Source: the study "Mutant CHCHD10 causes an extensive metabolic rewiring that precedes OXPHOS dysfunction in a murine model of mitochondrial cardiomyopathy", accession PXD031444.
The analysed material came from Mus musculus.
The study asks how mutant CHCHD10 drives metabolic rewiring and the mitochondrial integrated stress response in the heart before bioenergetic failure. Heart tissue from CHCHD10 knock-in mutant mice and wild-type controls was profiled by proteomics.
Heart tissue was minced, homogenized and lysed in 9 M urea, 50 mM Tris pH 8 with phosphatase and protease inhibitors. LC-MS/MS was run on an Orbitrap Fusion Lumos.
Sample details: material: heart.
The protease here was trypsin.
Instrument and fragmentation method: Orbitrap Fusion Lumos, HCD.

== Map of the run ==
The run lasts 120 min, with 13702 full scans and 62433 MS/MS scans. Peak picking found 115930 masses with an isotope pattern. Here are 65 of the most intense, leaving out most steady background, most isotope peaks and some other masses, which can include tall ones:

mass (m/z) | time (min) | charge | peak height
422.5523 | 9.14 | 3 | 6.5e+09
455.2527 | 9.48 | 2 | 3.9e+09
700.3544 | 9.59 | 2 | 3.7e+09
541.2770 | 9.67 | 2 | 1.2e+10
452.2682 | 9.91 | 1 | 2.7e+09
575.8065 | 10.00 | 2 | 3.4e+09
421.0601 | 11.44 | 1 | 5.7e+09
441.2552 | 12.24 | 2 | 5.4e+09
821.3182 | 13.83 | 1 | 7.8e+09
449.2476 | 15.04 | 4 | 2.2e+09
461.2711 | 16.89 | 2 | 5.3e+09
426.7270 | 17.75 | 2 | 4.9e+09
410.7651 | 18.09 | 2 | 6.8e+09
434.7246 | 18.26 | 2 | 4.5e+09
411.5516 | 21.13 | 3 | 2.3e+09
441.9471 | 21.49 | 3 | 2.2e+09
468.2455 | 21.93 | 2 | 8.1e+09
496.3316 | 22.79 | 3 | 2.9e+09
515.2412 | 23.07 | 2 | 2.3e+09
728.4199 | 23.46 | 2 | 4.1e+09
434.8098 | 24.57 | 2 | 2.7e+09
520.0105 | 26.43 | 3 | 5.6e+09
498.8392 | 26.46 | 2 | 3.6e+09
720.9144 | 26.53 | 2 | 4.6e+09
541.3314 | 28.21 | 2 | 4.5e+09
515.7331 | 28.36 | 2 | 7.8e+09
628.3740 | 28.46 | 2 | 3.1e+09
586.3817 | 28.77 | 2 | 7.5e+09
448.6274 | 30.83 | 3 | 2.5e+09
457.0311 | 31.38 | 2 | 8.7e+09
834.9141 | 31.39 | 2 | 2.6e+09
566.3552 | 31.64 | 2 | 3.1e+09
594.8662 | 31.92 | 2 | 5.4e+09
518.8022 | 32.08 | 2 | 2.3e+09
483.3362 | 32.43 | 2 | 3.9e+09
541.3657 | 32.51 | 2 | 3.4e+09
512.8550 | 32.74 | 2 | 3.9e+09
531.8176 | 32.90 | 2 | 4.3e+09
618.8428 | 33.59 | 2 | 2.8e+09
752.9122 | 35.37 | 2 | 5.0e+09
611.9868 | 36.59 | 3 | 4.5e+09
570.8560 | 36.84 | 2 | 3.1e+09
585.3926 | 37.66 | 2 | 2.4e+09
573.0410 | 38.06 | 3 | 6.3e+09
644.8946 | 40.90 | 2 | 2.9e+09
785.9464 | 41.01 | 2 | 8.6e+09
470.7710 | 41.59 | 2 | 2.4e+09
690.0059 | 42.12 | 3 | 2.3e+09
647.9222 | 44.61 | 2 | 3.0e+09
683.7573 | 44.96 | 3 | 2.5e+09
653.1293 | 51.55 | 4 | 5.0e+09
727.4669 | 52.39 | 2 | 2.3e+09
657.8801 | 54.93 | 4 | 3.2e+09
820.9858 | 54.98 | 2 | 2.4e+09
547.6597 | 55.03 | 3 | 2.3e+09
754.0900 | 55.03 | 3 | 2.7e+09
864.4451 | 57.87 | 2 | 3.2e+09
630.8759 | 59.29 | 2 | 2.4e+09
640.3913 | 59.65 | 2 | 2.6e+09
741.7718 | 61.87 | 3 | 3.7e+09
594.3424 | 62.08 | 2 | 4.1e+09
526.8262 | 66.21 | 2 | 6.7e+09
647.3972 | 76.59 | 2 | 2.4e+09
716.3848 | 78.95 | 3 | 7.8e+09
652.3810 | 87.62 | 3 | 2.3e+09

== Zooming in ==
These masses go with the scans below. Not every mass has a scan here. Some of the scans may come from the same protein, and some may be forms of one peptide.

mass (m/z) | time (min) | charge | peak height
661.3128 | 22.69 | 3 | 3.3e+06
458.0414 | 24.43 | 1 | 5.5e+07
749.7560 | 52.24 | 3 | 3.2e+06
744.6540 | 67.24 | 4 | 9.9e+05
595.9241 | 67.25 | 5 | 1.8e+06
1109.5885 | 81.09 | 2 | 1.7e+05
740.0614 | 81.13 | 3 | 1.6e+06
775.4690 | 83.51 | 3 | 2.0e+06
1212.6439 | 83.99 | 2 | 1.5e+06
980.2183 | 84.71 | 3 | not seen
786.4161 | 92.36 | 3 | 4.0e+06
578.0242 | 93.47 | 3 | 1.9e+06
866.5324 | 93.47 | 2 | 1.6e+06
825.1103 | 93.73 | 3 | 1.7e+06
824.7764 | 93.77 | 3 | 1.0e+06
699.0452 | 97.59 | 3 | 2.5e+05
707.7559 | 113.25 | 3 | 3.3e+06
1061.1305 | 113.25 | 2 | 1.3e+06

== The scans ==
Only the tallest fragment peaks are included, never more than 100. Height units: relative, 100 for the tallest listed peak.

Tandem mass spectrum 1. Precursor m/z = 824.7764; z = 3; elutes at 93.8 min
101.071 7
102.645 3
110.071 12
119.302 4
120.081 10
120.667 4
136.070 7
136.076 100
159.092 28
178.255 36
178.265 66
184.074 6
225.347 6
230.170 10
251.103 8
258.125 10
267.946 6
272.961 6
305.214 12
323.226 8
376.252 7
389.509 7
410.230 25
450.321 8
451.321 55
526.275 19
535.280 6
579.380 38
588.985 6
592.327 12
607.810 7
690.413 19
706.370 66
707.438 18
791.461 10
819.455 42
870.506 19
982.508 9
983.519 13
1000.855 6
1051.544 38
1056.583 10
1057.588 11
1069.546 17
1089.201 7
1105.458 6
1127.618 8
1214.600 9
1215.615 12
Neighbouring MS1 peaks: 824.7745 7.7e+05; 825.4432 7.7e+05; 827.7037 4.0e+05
Peaks accounted for: {"451.321": "y1 +K[+304.2071]", "579.380": "y2 +Q", "707.438": "y3 +Q", "870.506": "y4 +Y", "1056.583": "y5 +W", "1127.618": "y6 +A", "376.252": "b1 +[+304.2071]-A", "592.327": "b3 +SE", "706.370": "b4 +N", "819.455": "b5 +I", "1069.546": "b7 +YS", "690.413": "y3-17", "1051.544": "b7-18", "1214.600": "b8-18", "791.461": "a5", "251.103": "internal YS", "258.125": "internal AW", "101.071": "imm(Q)", "136.076": "imm(Y)", "159.092": "imm(W)", "305.214": "intact tag", "1057.588": "y5 M+1"}
Rank 1: [+304.2071]-ASENIYSYLAWYQQK[+304.2071]
Estimated probability: 99%
Protein: Igk protein (Igk, I6L978)

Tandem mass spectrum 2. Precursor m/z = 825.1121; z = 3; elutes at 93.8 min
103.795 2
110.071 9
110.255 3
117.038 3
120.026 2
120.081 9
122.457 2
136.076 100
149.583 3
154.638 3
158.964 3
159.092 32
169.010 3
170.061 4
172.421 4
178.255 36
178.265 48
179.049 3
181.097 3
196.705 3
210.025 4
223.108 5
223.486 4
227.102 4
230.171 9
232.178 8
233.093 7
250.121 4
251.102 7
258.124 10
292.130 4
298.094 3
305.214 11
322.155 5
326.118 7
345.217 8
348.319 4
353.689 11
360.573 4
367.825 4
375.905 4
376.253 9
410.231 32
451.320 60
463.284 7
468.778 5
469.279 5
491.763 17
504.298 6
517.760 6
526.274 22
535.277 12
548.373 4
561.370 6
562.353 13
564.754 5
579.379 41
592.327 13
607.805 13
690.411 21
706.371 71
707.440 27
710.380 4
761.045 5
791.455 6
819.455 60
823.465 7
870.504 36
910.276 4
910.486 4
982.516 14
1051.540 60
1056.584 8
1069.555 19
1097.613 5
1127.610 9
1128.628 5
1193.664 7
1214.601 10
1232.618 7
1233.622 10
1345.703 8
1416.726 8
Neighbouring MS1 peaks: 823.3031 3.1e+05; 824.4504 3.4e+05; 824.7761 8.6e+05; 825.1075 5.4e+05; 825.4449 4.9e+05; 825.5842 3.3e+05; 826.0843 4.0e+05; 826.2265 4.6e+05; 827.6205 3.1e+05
Peaks accounted for: {"451.320": "y1 +K[+304.2071]", "579.379": "y2 +Q", "707.440": "y3 +Q", "870.504": "y4 +Y", "1056.584": "y5 +W", "1127.610": "y6 +A", "376.253": "b1 +[+304.2071]-A", "463.284": "b2 +S", "592.327": "b3 +E", "706.371": "b4 +N", "819.455": "b5 +I", "982.516": "b6 +Y", "1069.555": "b7 +S", "1232.618": "b8 +Y", "1345.703": "b9 +L", "1416.726": "b10 +A", "561.370": "y2-18", "562.353": "y2-17", "690.411": "y3-17", "1051.540": "b7-18", "1214.601": "b8-18", "791.455": "a5", "223.108": "internal YS-28", "233.093": "internal YS-18", "251.102": "internal YS", "258.124": "internal AW", "292.130": "internal YQ", "136.076": "imm(Y)", "159.092": "imm(W)", "305.214": "intact tag", "1233.622": "b8 M+1"}
Rank 1: [+304.2071]-ASENIYSYLAWYQQK[+304.2071] isolated at M+1
Estimated probability: 99%
Protein: Igk protein (Igk, I6L978)

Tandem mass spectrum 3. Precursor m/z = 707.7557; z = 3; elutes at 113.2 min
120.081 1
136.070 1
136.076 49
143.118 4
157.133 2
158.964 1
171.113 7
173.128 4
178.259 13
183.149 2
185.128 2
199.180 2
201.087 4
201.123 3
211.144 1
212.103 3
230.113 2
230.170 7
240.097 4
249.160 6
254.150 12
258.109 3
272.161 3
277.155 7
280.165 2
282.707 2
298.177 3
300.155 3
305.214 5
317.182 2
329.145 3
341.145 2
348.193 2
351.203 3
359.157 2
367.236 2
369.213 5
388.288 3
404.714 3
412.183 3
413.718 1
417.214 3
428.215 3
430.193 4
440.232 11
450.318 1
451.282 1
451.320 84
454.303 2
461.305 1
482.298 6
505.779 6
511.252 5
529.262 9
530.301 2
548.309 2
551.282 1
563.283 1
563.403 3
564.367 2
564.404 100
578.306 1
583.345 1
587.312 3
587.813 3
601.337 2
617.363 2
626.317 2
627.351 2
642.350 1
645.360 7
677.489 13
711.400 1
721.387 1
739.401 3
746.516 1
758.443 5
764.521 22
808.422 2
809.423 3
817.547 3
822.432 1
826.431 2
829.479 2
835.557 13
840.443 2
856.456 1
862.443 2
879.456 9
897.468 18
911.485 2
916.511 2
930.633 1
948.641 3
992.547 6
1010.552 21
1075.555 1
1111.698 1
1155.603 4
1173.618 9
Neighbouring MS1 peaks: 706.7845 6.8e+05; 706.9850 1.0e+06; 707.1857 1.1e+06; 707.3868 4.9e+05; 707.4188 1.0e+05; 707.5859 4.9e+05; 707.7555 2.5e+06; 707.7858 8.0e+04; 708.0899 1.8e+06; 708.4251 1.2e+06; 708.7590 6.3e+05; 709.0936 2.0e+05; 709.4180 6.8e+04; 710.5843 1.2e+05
Peaks accounted for: {"451.320": "y1 +K[+304.2071]", "564.404": "y2 +I", "282.707": "y2(2+)", "677.489": "y3 +L", "764.521": "y4 +S", "835.557": "y5 +A", "948.641": "y6 +L", "1111.698": "y7 +Y", "171.113": "b2 +VA", "300.155": "b3 +E", "428.215": "b4 +Q", "529.262": "b5 +T", "626.317": "b6 +P", "739.401": "b7 +L", "826.431": "b8 +S", "897.468": "b9 +A", "1010.552": "b10 +L", "1173.618": "b11 +Y", "746.516": "y4-18", "817.547": "y5-18", "930.633": "y6-18", "511.252": "b5-18", "721.387": "b7-18", "808.422": "b8-18", "879.456": "b9-18", "992.547": "b10-18", "1155.603": "b11-18", "143.118": "a2", "272.161": "a3", "711.400": "a7", "157.133": "internal AL-28", "173.128": "internal LS-28", "183.149": "internal PL-28", "185.128": "internal AL", "201.087": "internal AE", "201.123": "internal LS", "211.144": "internal PL", "212.103": "internal QT-18", "230.113": "internal QT", "240.097": "internal EQ-18", "249.160": "internal LY-28", "258.109": "internal EQ", "277.155": "internal LY", "280.165": "internal PLS-18", "298.177": "internal PLS", "329.145": "internal AEQ", "341.145": "internal EQT-18", "348.193": "internal ALY", "359.157": "internal EQT", "369.213": "internal PLSA", "430.193": "internal AEQT", "482.298": "internal PLSAL", "645.360": "internal PLSALY", "136.076": "imm(Y)", "305.214": "intact tag"}
Rank 1: VAEQTPLSALYLASLIK[+304.2071]
Estimated probability: 99%
Protein: Aldehyde dehydrogenase X, mitochondrial (Aldh1b1, Q9CZS1)

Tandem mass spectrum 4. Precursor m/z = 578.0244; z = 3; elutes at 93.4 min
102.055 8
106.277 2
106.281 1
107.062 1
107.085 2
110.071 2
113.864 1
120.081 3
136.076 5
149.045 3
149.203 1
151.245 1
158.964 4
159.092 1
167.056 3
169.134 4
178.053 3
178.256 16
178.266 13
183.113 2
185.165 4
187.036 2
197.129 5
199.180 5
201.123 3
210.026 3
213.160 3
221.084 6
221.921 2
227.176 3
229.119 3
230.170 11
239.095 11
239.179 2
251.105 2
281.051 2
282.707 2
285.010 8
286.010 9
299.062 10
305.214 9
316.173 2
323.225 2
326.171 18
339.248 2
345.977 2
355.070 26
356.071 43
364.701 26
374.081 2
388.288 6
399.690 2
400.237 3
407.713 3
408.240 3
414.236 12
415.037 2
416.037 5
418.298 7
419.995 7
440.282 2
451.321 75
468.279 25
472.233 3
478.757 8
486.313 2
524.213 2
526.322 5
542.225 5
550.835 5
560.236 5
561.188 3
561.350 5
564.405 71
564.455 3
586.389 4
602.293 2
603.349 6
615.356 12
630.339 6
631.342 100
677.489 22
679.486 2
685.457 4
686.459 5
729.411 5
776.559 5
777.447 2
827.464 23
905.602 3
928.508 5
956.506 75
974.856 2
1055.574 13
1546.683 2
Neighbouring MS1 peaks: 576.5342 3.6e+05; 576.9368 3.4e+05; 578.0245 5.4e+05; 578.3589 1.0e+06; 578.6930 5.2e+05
Peaks accounted for: {"451.321": "y1 +K[+304.2071]", "564.405": "y2 +L", "282.707": "y2(2+)", "677.489": "y3 +L", "339.248": "y3(2+)", "776.559": "y4 +V", "905.602": "y5 +E", "468.279": "b1 +[+304.2071]-Y", "631.342": "b2 +Y", "827.464": "b4 +PV", "956.506": "b5 +E", "1055.574": "b6 +V", "440.282": "a1", "603.349": "a2", "928.508": "a5", "169.134": "internal PV-28", "185.165": "internal VL-28", "197.129": "internal PV", "199.180": "internal LL-28", "201.123": "internal VE-28", "213.160": "internal VL", "227.176": "internal LL", "229.119": "internal VE", "326.171": "internal PVE", "102.055": "imm(E)", "136.076": "imm(Y)", "305.214": "intact tag"}
Rank 1: [+304.2071]-YYPVEVLLK[+304.2071]
Estimated probability: 99%
Protein: Advillin (Avil, O88398)

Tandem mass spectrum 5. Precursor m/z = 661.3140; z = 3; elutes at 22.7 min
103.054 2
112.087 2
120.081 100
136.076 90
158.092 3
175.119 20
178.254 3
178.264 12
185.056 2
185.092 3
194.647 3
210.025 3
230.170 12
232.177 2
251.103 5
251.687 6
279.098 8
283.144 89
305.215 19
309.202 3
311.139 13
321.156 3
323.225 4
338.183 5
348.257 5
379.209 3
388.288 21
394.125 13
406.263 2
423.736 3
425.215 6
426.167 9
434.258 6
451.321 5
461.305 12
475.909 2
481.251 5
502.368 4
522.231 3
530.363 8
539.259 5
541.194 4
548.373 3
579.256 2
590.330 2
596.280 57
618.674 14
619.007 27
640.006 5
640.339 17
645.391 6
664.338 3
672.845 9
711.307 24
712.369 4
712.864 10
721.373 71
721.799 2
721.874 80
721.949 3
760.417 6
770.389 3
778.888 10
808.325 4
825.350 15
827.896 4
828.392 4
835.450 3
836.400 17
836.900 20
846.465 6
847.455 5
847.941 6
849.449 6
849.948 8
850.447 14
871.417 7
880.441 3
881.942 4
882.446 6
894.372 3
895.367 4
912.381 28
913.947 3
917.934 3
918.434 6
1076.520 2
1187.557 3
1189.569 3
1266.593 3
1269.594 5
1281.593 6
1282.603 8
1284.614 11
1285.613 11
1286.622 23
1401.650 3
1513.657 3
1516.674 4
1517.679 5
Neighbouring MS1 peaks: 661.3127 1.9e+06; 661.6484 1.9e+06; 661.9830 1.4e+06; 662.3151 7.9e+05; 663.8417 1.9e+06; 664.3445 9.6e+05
Peaks accounted for: {"175.119": "y1 +R", "338.183": "y2 +Y", "425.215": "y3 +S", "539.259": "y4 +N", "596.280": "y5 +G", "711.307": "y6 +D", "825.350": "y7 +N", "912.381": "y8 +S", "672.845": "y9(2+) +K[+304.2071]", "721.373": "y10(2+) +P", "778.888": "y11(2+) +D", "836.400": "y12(2+) +D", "917.934": "y13(2+) +Y", "311.139": "b2 +FY", "426.167": "b3 +D", "541.194": "b4 +D", "158.092": "y1-17", "321.156": "y2-17", "522.231": "y4-17", "579.256": "y5-17", "808.325": "y7-17", "894.372": "y8-18", "664.338": "y9-17(2+)", "712.369": "y10-18(2+)", "712.864": "y10-17(2+)", "283.144": "a2", "251.103": "internal SY", "279.098": "internal YD", "394.125": "internal YDD", "502.368": "internal PK[+304.2071]-28", "530.363": "internal PK[+304.2071]", "645.391": "internal DPK[+304.2071]", "760.417": "internal DDPK[+304.2071]", "846.465": "internal PK[+304.2071]SND", "112.087": "imm(R-17)", "120.081": "imm(F)", "136.076": "imm(Y)", "305.215": "intact tag", "721.874": "y10(2+) M+1", "836.900": "y12(2+) M+1", "918.434": "y13(2+) M+1"}
Rank 1: FYDDPK[+304.2071]SNDGNSYR
Estimated probability: 99%
Protein: NADH dehydrogenase [ubiquinone] 1 alpha subcomplex subunit 10, mitochondrial (Ndufa10, Q99LC3)

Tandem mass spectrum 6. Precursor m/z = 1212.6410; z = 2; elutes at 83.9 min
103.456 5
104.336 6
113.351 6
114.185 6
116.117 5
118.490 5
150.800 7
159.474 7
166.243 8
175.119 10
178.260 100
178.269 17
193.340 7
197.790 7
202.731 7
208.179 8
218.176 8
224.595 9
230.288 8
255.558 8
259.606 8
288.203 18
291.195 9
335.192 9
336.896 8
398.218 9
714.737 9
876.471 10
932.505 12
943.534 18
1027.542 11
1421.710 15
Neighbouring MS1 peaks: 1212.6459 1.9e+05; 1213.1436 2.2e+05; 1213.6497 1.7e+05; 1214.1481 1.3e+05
Peaks accounted for: none
Rank 1: no reliable match

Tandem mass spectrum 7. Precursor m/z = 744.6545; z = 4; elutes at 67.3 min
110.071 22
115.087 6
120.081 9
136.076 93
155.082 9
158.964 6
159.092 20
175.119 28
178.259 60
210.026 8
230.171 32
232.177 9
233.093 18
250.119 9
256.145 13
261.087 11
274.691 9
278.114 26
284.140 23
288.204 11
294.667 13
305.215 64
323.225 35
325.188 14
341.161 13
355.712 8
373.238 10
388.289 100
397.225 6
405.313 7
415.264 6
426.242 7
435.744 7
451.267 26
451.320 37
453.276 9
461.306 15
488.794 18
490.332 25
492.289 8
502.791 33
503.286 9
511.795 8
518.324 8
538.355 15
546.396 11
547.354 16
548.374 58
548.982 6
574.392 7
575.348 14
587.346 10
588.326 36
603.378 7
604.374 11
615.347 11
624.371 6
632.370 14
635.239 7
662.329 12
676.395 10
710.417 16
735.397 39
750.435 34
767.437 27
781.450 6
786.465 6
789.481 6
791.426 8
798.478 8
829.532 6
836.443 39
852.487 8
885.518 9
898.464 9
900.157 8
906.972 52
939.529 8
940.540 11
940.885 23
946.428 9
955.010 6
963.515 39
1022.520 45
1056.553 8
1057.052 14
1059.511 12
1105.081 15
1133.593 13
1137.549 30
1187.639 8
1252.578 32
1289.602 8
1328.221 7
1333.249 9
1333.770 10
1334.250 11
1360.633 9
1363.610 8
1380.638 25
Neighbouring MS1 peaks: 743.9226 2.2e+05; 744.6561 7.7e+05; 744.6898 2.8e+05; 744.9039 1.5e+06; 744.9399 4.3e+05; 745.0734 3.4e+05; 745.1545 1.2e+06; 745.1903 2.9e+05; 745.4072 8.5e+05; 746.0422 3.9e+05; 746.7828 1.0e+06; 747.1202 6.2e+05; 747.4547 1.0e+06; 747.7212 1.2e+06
Peaks accounted for: {"175.119": "y1 +R", "288.204": "y2 +L", "451.267": "y3 +Y", "588.326": "y4 +H", "294.667": "y4(2+)", "735.397": "y5 +F", "836.443": "y6 +T", "1022.520": "y7 +W", "1137.549": "y8 +D", "1252.578": "y9 +D", "1380.638": "y10 +Q", "906.972": "y11(2+) +K[+304.2071]", "963.515": "y12(2+) +L", "1056.553": "y13(2+) +W", "1105.081": "y14(2+) +P", "1133.593": "y15(2+) +G", "900.157": "y16(3+) +K[+304.2071]", "278.114": "b2 +YN", "710.417": "b3 +K[+304.2071]", "355.712": "b3(2+)", "767.437": "b4 +G", "798.478": "b8(2+)", "575.348": "b9(3+) +Q", "1363.610": "y10-17", "898.464": "y11-17(2+)", "955.010": "y12-17(2+)", "261.087": "b2-17", "789.481": "b8-18(2+)", "250.119": "a2", "155.082": "internal GP", "256.145": "internal PW-28", "284.140": "internal PW", "341.161": "internal GPW", "397.225": "internal PWL", "490.332": "internal K[+304.2071]G", "546.396": "internal LK[+304.2071]", "547.354": "internal NK[+304.2071]", "604.374": "internal NK[+304.2071]G", "676.395": "internal K[+304.2071]QD", "791.426": "internal K[+304.2071]QDD", "829.532": "internal PWLK[+304.2071]", "110.071": "imm(H)", "120.081": "imm(F)", "136.076": "imm(Y)", "159.092": "imm(W)", "305.215": "intact tag", "1057.052": "y13(2+) M+1"}
Rank 1: YNK[+304.2071]GPWLK[+304.2071]QDDWTFHYLR
Estimated probability: 99%
Protein: NADH dehydrogenase [ubiquinone] 1 alpha subcomplex subunit 10, mitochondrial (Ndufa10, Q99LC3)

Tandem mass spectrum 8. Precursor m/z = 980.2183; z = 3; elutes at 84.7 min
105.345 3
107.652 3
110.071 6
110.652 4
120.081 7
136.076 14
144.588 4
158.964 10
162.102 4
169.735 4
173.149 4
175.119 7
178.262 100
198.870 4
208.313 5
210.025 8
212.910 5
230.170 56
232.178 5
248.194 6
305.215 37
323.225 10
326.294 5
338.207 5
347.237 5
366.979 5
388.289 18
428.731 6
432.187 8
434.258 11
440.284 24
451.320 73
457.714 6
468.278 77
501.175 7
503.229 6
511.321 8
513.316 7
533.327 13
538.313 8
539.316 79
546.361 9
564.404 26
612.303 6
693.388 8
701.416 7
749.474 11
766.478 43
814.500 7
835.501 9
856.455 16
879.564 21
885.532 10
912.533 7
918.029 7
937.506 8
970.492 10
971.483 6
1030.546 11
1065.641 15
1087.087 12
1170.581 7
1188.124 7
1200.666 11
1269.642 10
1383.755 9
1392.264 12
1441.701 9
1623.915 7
Peaks accounted for: {"451.320": "y1 +K[+304.2071]", "564.404": "y2 +L", "766.478": "y3 +W[+15.9949]", "879.564": "y4 +I", "440.284": "y4(2+)", "1065.641": "y5 +W", "533.327": "y5(2+)", "749.474": "y6(2+) +K[+304.2071]", "835.501": "y8(2+) +GD", "1200.666": "y15(2+)", "468.278": "b1 +[+304.2071]-Y", "539.316": "b2 +A", "693.388": "b4 +PG", "856.455": "b5 +Y", "970.492": "b6 +N", "1170.581": "b8 +AE", "1269.642": "b9 +V", "1441.701": "b11 +GD", "937.506": "b12(2+) +K[+304.2071]", "1030.546": "b13(2+) +W", "1087.087": "b14(2+) +I", "1188.124": "b15(2+) +W[+15.9949]", "511.321": "a2", "432.187": "internal PGYN", "503.229": "internal PGYNA", "136.076": "imm(Y)", "305.215": "intact tag"}
Rank 1: [+304.2071]-YAPGYNAEVGDK[+304.2071]WIW[+15.9949]LK[+304.2071]
Estimated probability: 90%
Protein: NADH dehydrogenase [ubiquinone] 1 alpha subcomplex subunit 10, mitochondrial (Ndufa10, Q99LC3)

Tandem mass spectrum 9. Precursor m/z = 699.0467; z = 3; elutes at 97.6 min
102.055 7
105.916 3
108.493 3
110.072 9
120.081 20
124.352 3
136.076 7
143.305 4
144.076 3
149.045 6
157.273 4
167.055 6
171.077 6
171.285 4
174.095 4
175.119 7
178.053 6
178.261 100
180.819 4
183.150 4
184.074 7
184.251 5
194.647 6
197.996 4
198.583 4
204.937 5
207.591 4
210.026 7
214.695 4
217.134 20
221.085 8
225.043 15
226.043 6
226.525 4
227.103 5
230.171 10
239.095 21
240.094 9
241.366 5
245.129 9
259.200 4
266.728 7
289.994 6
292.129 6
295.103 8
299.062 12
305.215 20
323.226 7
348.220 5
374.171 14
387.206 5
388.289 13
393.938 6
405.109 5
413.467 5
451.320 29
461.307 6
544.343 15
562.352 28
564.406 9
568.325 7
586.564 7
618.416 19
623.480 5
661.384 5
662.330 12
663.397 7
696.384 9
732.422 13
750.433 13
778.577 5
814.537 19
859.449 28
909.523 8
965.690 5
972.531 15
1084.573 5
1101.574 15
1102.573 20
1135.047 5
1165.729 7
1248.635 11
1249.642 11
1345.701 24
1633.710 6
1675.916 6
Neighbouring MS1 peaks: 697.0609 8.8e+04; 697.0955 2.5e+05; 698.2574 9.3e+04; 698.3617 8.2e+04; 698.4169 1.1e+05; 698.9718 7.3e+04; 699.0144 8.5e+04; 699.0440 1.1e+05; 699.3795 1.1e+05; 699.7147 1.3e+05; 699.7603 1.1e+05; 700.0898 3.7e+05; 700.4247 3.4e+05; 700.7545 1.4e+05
Peaks accounted for: {"175.119": "y1 +R", "568.325": "y4 +FFV", "696.384": "y5 +Q", "859.449": "y6 +Y", "972.531": "y7 +L", "1101.574": "y8 +E", "1248.635": "y9 +F", "1345.701": "y10 +P", "562.352": "b2 +EK[+304.2071]", "663.397": "b3 +T", "750.433": "b4 +S", "544.343": "b2-18", "732.422": "b4-18", "102.055": "a1", "374.171": "internal PFE", "120.081": "imm(F)", "136.076": "imm(Y)", "305.215": "intact tag", "1102.573": "y8 M+1", "1249.642": "y9 M+1"}
Rank 1: EK[+304.2071]TSPFELYQFFVR
Estimated probability: 99%
Protein: Tyrosine--tRNA ligase, mitochondrial (Yars2, Q8BYL4)

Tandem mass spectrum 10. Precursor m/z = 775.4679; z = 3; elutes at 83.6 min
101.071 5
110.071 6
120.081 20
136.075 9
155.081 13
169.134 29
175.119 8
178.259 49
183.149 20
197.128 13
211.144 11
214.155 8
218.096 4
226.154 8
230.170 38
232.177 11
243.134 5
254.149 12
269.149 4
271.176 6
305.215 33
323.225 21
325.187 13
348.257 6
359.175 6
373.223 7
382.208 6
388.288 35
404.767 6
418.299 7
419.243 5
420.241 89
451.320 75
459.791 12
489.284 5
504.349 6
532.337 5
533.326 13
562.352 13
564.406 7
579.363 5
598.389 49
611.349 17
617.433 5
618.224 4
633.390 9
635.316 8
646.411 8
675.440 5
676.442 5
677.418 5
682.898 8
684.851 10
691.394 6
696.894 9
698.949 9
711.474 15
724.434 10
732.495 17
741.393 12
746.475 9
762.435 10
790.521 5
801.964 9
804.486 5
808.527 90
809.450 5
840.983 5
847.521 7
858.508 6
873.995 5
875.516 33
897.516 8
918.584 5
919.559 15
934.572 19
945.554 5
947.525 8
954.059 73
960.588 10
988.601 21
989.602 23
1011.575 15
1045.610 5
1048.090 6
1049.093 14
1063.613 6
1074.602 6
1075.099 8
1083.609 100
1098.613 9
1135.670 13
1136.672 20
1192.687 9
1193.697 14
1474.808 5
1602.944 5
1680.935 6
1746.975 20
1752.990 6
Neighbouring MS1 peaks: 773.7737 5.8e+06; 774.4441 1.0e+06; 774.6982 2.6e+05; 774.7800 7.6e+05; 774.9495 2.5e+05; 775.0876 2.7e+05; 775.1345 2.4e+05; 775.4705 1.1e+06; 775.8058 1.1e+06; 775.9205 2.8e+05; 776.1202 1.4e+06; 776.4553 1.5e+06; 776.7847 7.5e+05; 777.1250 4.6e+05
Peaks accounted for: {"451.320": "y1 +K[+304.2071]", "598.389": "y2 +F", "711.474": "y3 +L", "808.527": "y4 +P", "404.767": "y4(2+)", "617.433": "b3 +IAK[+304.2071]", "746.475": "b4 +E", "875.516": "b5 +E", "988.601": "b6 +I", "1135.670": "b7 +F", "1192.687": "b8 +G", "919.559": "y5-17", "847.521": "a5", "254.149": "internal GPV", "325.187": "internal PVQ", "382.208": "internal GPVQ", "633.390": "internal AK[+304.2071]E", "691.394": "internal K[+304.2071]EE", "762.435": "internal AK[+304.2071]EE", "101.071": "imm(Q)", "120.081": "imm(F)", "305.215": "intact tag", "989.602": "b6 M+1"}
Rank 1: IAK[+304.2071]EEIFGPVQPLFK[+304.2071]
Estimated probability: 99%
Protein: Aldehyde dehydrogenase X, mitochondrial (Aldh1b1, Q9CZS1)

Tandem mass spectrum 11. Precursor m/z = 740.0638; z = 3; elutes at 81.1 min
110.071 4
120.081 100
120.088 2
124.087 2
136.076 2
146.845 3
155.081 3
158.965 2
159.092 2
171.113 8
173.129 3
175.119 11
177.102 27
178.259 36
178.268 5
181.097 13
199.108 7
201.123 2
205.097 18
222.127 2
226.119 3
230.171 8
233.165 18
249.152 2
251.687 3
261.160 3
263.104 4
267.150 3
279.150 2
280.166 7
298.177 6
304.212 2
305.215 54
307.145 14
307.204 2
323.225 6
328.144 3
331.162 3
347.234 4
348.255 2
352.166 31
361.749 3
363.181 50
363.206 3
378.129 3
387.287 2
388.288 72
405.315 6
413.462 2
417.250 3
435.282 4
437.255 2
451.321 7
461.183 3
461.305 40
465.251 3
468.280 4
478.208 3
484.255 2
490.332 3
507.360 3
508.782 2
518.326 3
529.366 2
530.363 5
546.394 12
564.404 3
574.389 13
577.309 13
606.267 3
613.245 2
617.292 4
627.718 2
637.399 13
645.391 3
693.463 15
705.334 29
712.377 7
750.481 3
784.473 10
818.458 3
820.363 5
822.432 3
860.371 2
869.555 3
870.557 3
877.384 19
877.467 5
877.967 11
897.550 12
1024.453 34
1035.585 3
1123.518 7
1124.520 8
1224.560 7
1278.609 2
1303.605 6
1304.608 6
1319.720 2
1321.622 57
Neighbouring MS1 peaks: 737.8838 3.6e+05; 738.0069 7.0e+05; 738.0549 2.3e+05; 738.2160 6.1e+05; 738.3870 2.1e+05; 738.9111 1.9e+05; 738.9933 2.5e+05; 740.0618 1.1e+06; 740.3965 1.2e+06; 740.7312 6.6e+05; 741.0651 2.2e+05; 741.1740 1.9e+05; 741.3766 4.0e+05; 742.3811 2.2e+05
Peaks accounted for: {"175.119": "y1 +R", "363.181": "y3 +GM", "478.208": "y4 +D", "606.267": "y5 +Q", "705.334": "y6 +V", "820.363": "y7 +D", "877.384": "y8 +G", "1024.453": "y9 +F", "1123.518": "y10 +V", "1224.560": "y11 +T", "1321.622": "y12 +P", "877.467": "y13(2+) +K[+304.2071]", "205.097": "b2 +GF", "352.166": "b3 +F", "465.251": "b4 +I", "897.550": "b5 +K[+304.2071]", "461.183": "y4-17", "1303.605": "y12-18", "177.102": "a2", "437.255": "a4", "869.555": "a5", "171.113": "internal PT-28", "173.129": "internal TV-28", "181.097": "internal PT-18", "199.108": "internal PT", "201.123": "internal TV", "233.165": "internal FI-28", "261.160": "internal FI", "280.166": "internal PTV-18", "298.177": "internal PTV", "530.363": "internal K[+304.2071]P", "546.394": "internal IK[+304.2071]", "617.292": "internal PTVFGD", "693.463": "internal FIK[+304.2071]", "120.081": "imm(F)", "305.215": "intact tag", "1124.520": "y10 M+1", "1304.608": "y12-18 M+1"}
Rank 1: GFFIK[+304.2071]PTVFGDVQDGMR
Estimated probability: 99%
Protein: Aldehyde dehydrogenase X, mitochondrial (Aldh1b1, Q9CZS1)

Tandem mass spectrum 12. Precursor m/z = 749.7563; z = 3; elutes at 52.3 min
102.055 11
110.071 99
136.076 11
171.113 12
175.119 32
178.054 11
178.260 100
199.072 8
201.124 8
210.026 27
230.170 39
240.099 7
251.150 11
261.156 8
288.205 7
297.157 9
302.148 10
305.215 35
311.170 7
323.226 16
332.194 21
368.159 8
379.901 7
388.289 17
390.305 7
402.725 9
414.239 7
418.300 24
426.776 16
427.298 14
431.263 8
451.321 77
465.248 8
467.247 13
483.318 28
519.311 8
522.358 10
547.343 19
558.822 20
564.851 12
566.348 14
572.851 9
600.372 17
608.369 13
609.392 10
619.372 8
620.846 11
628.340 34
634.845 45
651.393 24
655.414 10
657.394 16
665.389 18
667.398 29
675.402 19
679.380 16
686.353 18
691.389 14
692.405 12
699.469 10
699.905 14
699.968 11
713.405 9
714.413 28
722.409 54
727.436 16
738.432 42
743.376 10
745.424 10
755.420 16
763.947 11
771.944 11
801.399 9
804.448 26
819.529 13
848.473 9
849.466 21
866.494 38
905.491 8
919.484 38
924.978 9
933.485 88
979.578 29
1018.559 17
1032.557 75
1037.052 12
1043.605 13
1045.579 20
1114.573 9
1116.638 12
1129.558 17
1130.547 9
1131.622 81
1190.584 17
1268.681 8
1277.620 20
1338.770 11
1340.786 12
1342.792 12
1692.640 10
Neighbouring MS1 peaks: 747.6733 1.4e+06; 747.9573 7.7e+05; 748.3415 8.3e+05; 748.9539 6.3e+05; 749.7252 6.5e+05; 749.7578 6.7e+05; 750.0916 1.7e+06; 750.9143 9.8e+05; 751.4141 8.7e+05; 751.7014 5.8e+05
Peaks accounted for: {"451.321": "y1 +K[+304.2071]", "566.348": "y2 +D", "667.398": "y3 +T", "738.432": "y4 +A", "866.494": "y5 +Q", "979.578": "y6 +L", "1116.638": "y7 +H", "558.822": "y7(2+)", "722.409": "y10(2+) +EVV", "418.300": "b1 +[+304.2071]-L", "547.343": "b2 +E", "675.402": "b3 +Q", "804.448": "b4 +E", "933.485": "b5 +E", "1032.557": "b6 +V", "1131.622": "b7 +V", "1268.681": "b8 +H", "634.845": "b8(2+)", "691.389": "b9(2+) +L", "755.420": "b10(2+) +Q", "849.466": "y5-17", "713.405": "y10-18(2+)", "657.394": "b3-18", "390.305": "a1", "905.491": "a5", "251.150": "internal HL", "414.239": "internal LQAT", "465.248": "internal EVVH", "102.055": "imm(E)", "110.071": "imm(H)", "305.215": "intact tag"}
Rank 1: [+304.2071]-LEQEEVVHLQATDK[+304.2071]
Estimated probability: 99%
Protein: Complement C1q subcomponent subunit B (C1qb, P14106)

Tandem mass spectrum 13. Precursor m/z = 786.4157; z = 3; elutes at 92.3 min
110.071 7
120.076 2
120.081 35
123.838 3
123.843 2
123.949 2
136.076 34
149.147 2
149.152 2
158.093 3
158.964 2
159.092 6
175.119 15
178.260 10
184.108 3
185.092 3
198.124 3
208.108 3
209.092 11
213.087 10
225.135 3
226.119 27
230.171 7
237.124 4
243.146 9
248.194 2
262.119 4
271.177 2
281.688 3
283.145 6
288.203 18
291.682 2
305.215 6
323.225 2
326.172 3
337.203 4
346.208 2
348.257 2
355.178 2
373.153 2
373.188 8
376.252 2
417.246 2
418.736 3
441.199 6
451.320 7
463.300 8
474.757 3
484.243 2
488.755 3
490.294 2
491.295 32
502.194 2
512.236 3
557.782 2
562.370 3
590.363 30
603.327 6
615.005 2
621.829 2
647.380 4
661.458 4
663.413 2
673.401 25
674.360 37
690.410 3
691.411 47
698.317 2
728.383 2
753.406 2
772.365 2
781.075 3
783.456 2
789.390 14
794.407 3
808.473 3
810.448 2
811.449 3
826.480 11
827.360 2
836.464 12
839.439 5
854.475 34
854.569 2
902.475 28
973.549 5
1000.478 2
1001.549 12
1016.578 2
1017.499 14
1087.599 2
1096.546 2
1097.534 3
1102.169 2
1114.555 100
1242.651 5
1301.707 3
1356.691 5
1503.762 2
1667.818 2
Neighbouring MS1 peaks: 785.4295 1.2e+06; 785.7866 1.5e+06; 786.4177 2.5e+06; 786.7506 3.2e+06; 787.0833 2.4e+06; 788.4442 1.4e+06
Peaks accounted for: none
Rank 1: none found

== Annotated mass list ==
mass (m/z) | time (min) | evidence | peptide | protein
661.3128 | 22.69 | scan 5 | FYDDPK[+304.2071]SNDGNSYR | Ndufa10
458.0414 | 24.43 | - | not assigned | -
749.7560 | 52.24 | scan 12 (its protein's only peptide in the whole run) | [+304.2071]-LEQEEVVHLQATDK[+304.2071] | C1qb (rests on one peptide)
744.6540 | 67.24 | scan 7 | YNK[+304.2071]GPWLK[+304.2071]QDDWTFHYLR | Ndufa10
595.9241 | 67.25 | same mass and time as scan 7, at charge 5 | YNK[+304.2071]GPWLK[+304.2071]QDDWTFHYLR | Ndufa10
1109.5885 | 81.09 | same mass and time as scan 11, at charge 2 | GFFIK[+304.2071]PTVFGDVQDGMR | Aldh1b1
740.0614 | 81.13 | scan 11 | GFFIK[+304.2071]PTVFGDVQDGMR | Aldh1b1
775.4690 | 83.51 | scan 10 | IAK[+304.2071]EEIFGPVQPLFK[+304.2071] | Aldh1b1
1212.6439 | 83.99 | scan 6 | not assigned | -
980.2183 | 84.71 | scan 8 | [+304.2071]-YAPGYNAEVGDK[+304.2071]WIW[+15.9949]LK[+304.2071] | Ndufa10
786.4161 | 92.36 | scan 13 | not assigned | -
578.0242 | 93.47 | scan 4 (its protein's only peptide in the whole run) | [+304.2071]-YYPVEVLLK[+304.2071] | Avil (rests on one peptide)
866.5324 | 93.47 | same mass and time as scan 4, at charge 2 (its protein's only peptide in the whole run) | [+304.2071]-YYPVEVLLK[+304.2071] | Avil (rests on one peptide)
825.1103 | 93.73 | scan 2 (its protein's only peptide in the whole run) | [+304.2071]-ASENIYSYLAWYQQK[+304.2071] isolated at M+1 | Igk (rests on one peptide)
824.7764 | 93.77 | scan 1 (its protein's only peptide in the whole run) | [+304.2071]-ASENIYSYLAWYQQK[+304.2071] | Igk (rests on one peptide)
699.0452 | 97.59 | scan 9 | EK[+304.2071]TSPFELYQFFVR | Yars2
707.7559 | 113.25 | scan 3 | VAEQTPLSALYLASLIK[+304.2071] | Aldh1b1
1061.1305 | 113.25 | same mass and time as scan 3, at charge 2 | VAEQTPLSALYLASLIK[+304.2071] | Aldh1b1

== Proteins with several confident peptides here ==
- Scans 3, 10 and 11: 3 peptides of Aldehyde dehydrogenase X, mitochondrial (Aldh1b1, Q9CZS1). These scans cover residues 212-228 and 397-428 of its 519 residues.
- Scans 5, 7 and 8: 3 peptides of NADH dehydrogenase [ubiquinone] 1 alpha subcomplex subunit 10, mitochondrial (Ndufa10, Q99LC3). These scans cover residues 117-130, 278-295 and 339-355 of its 355 residues.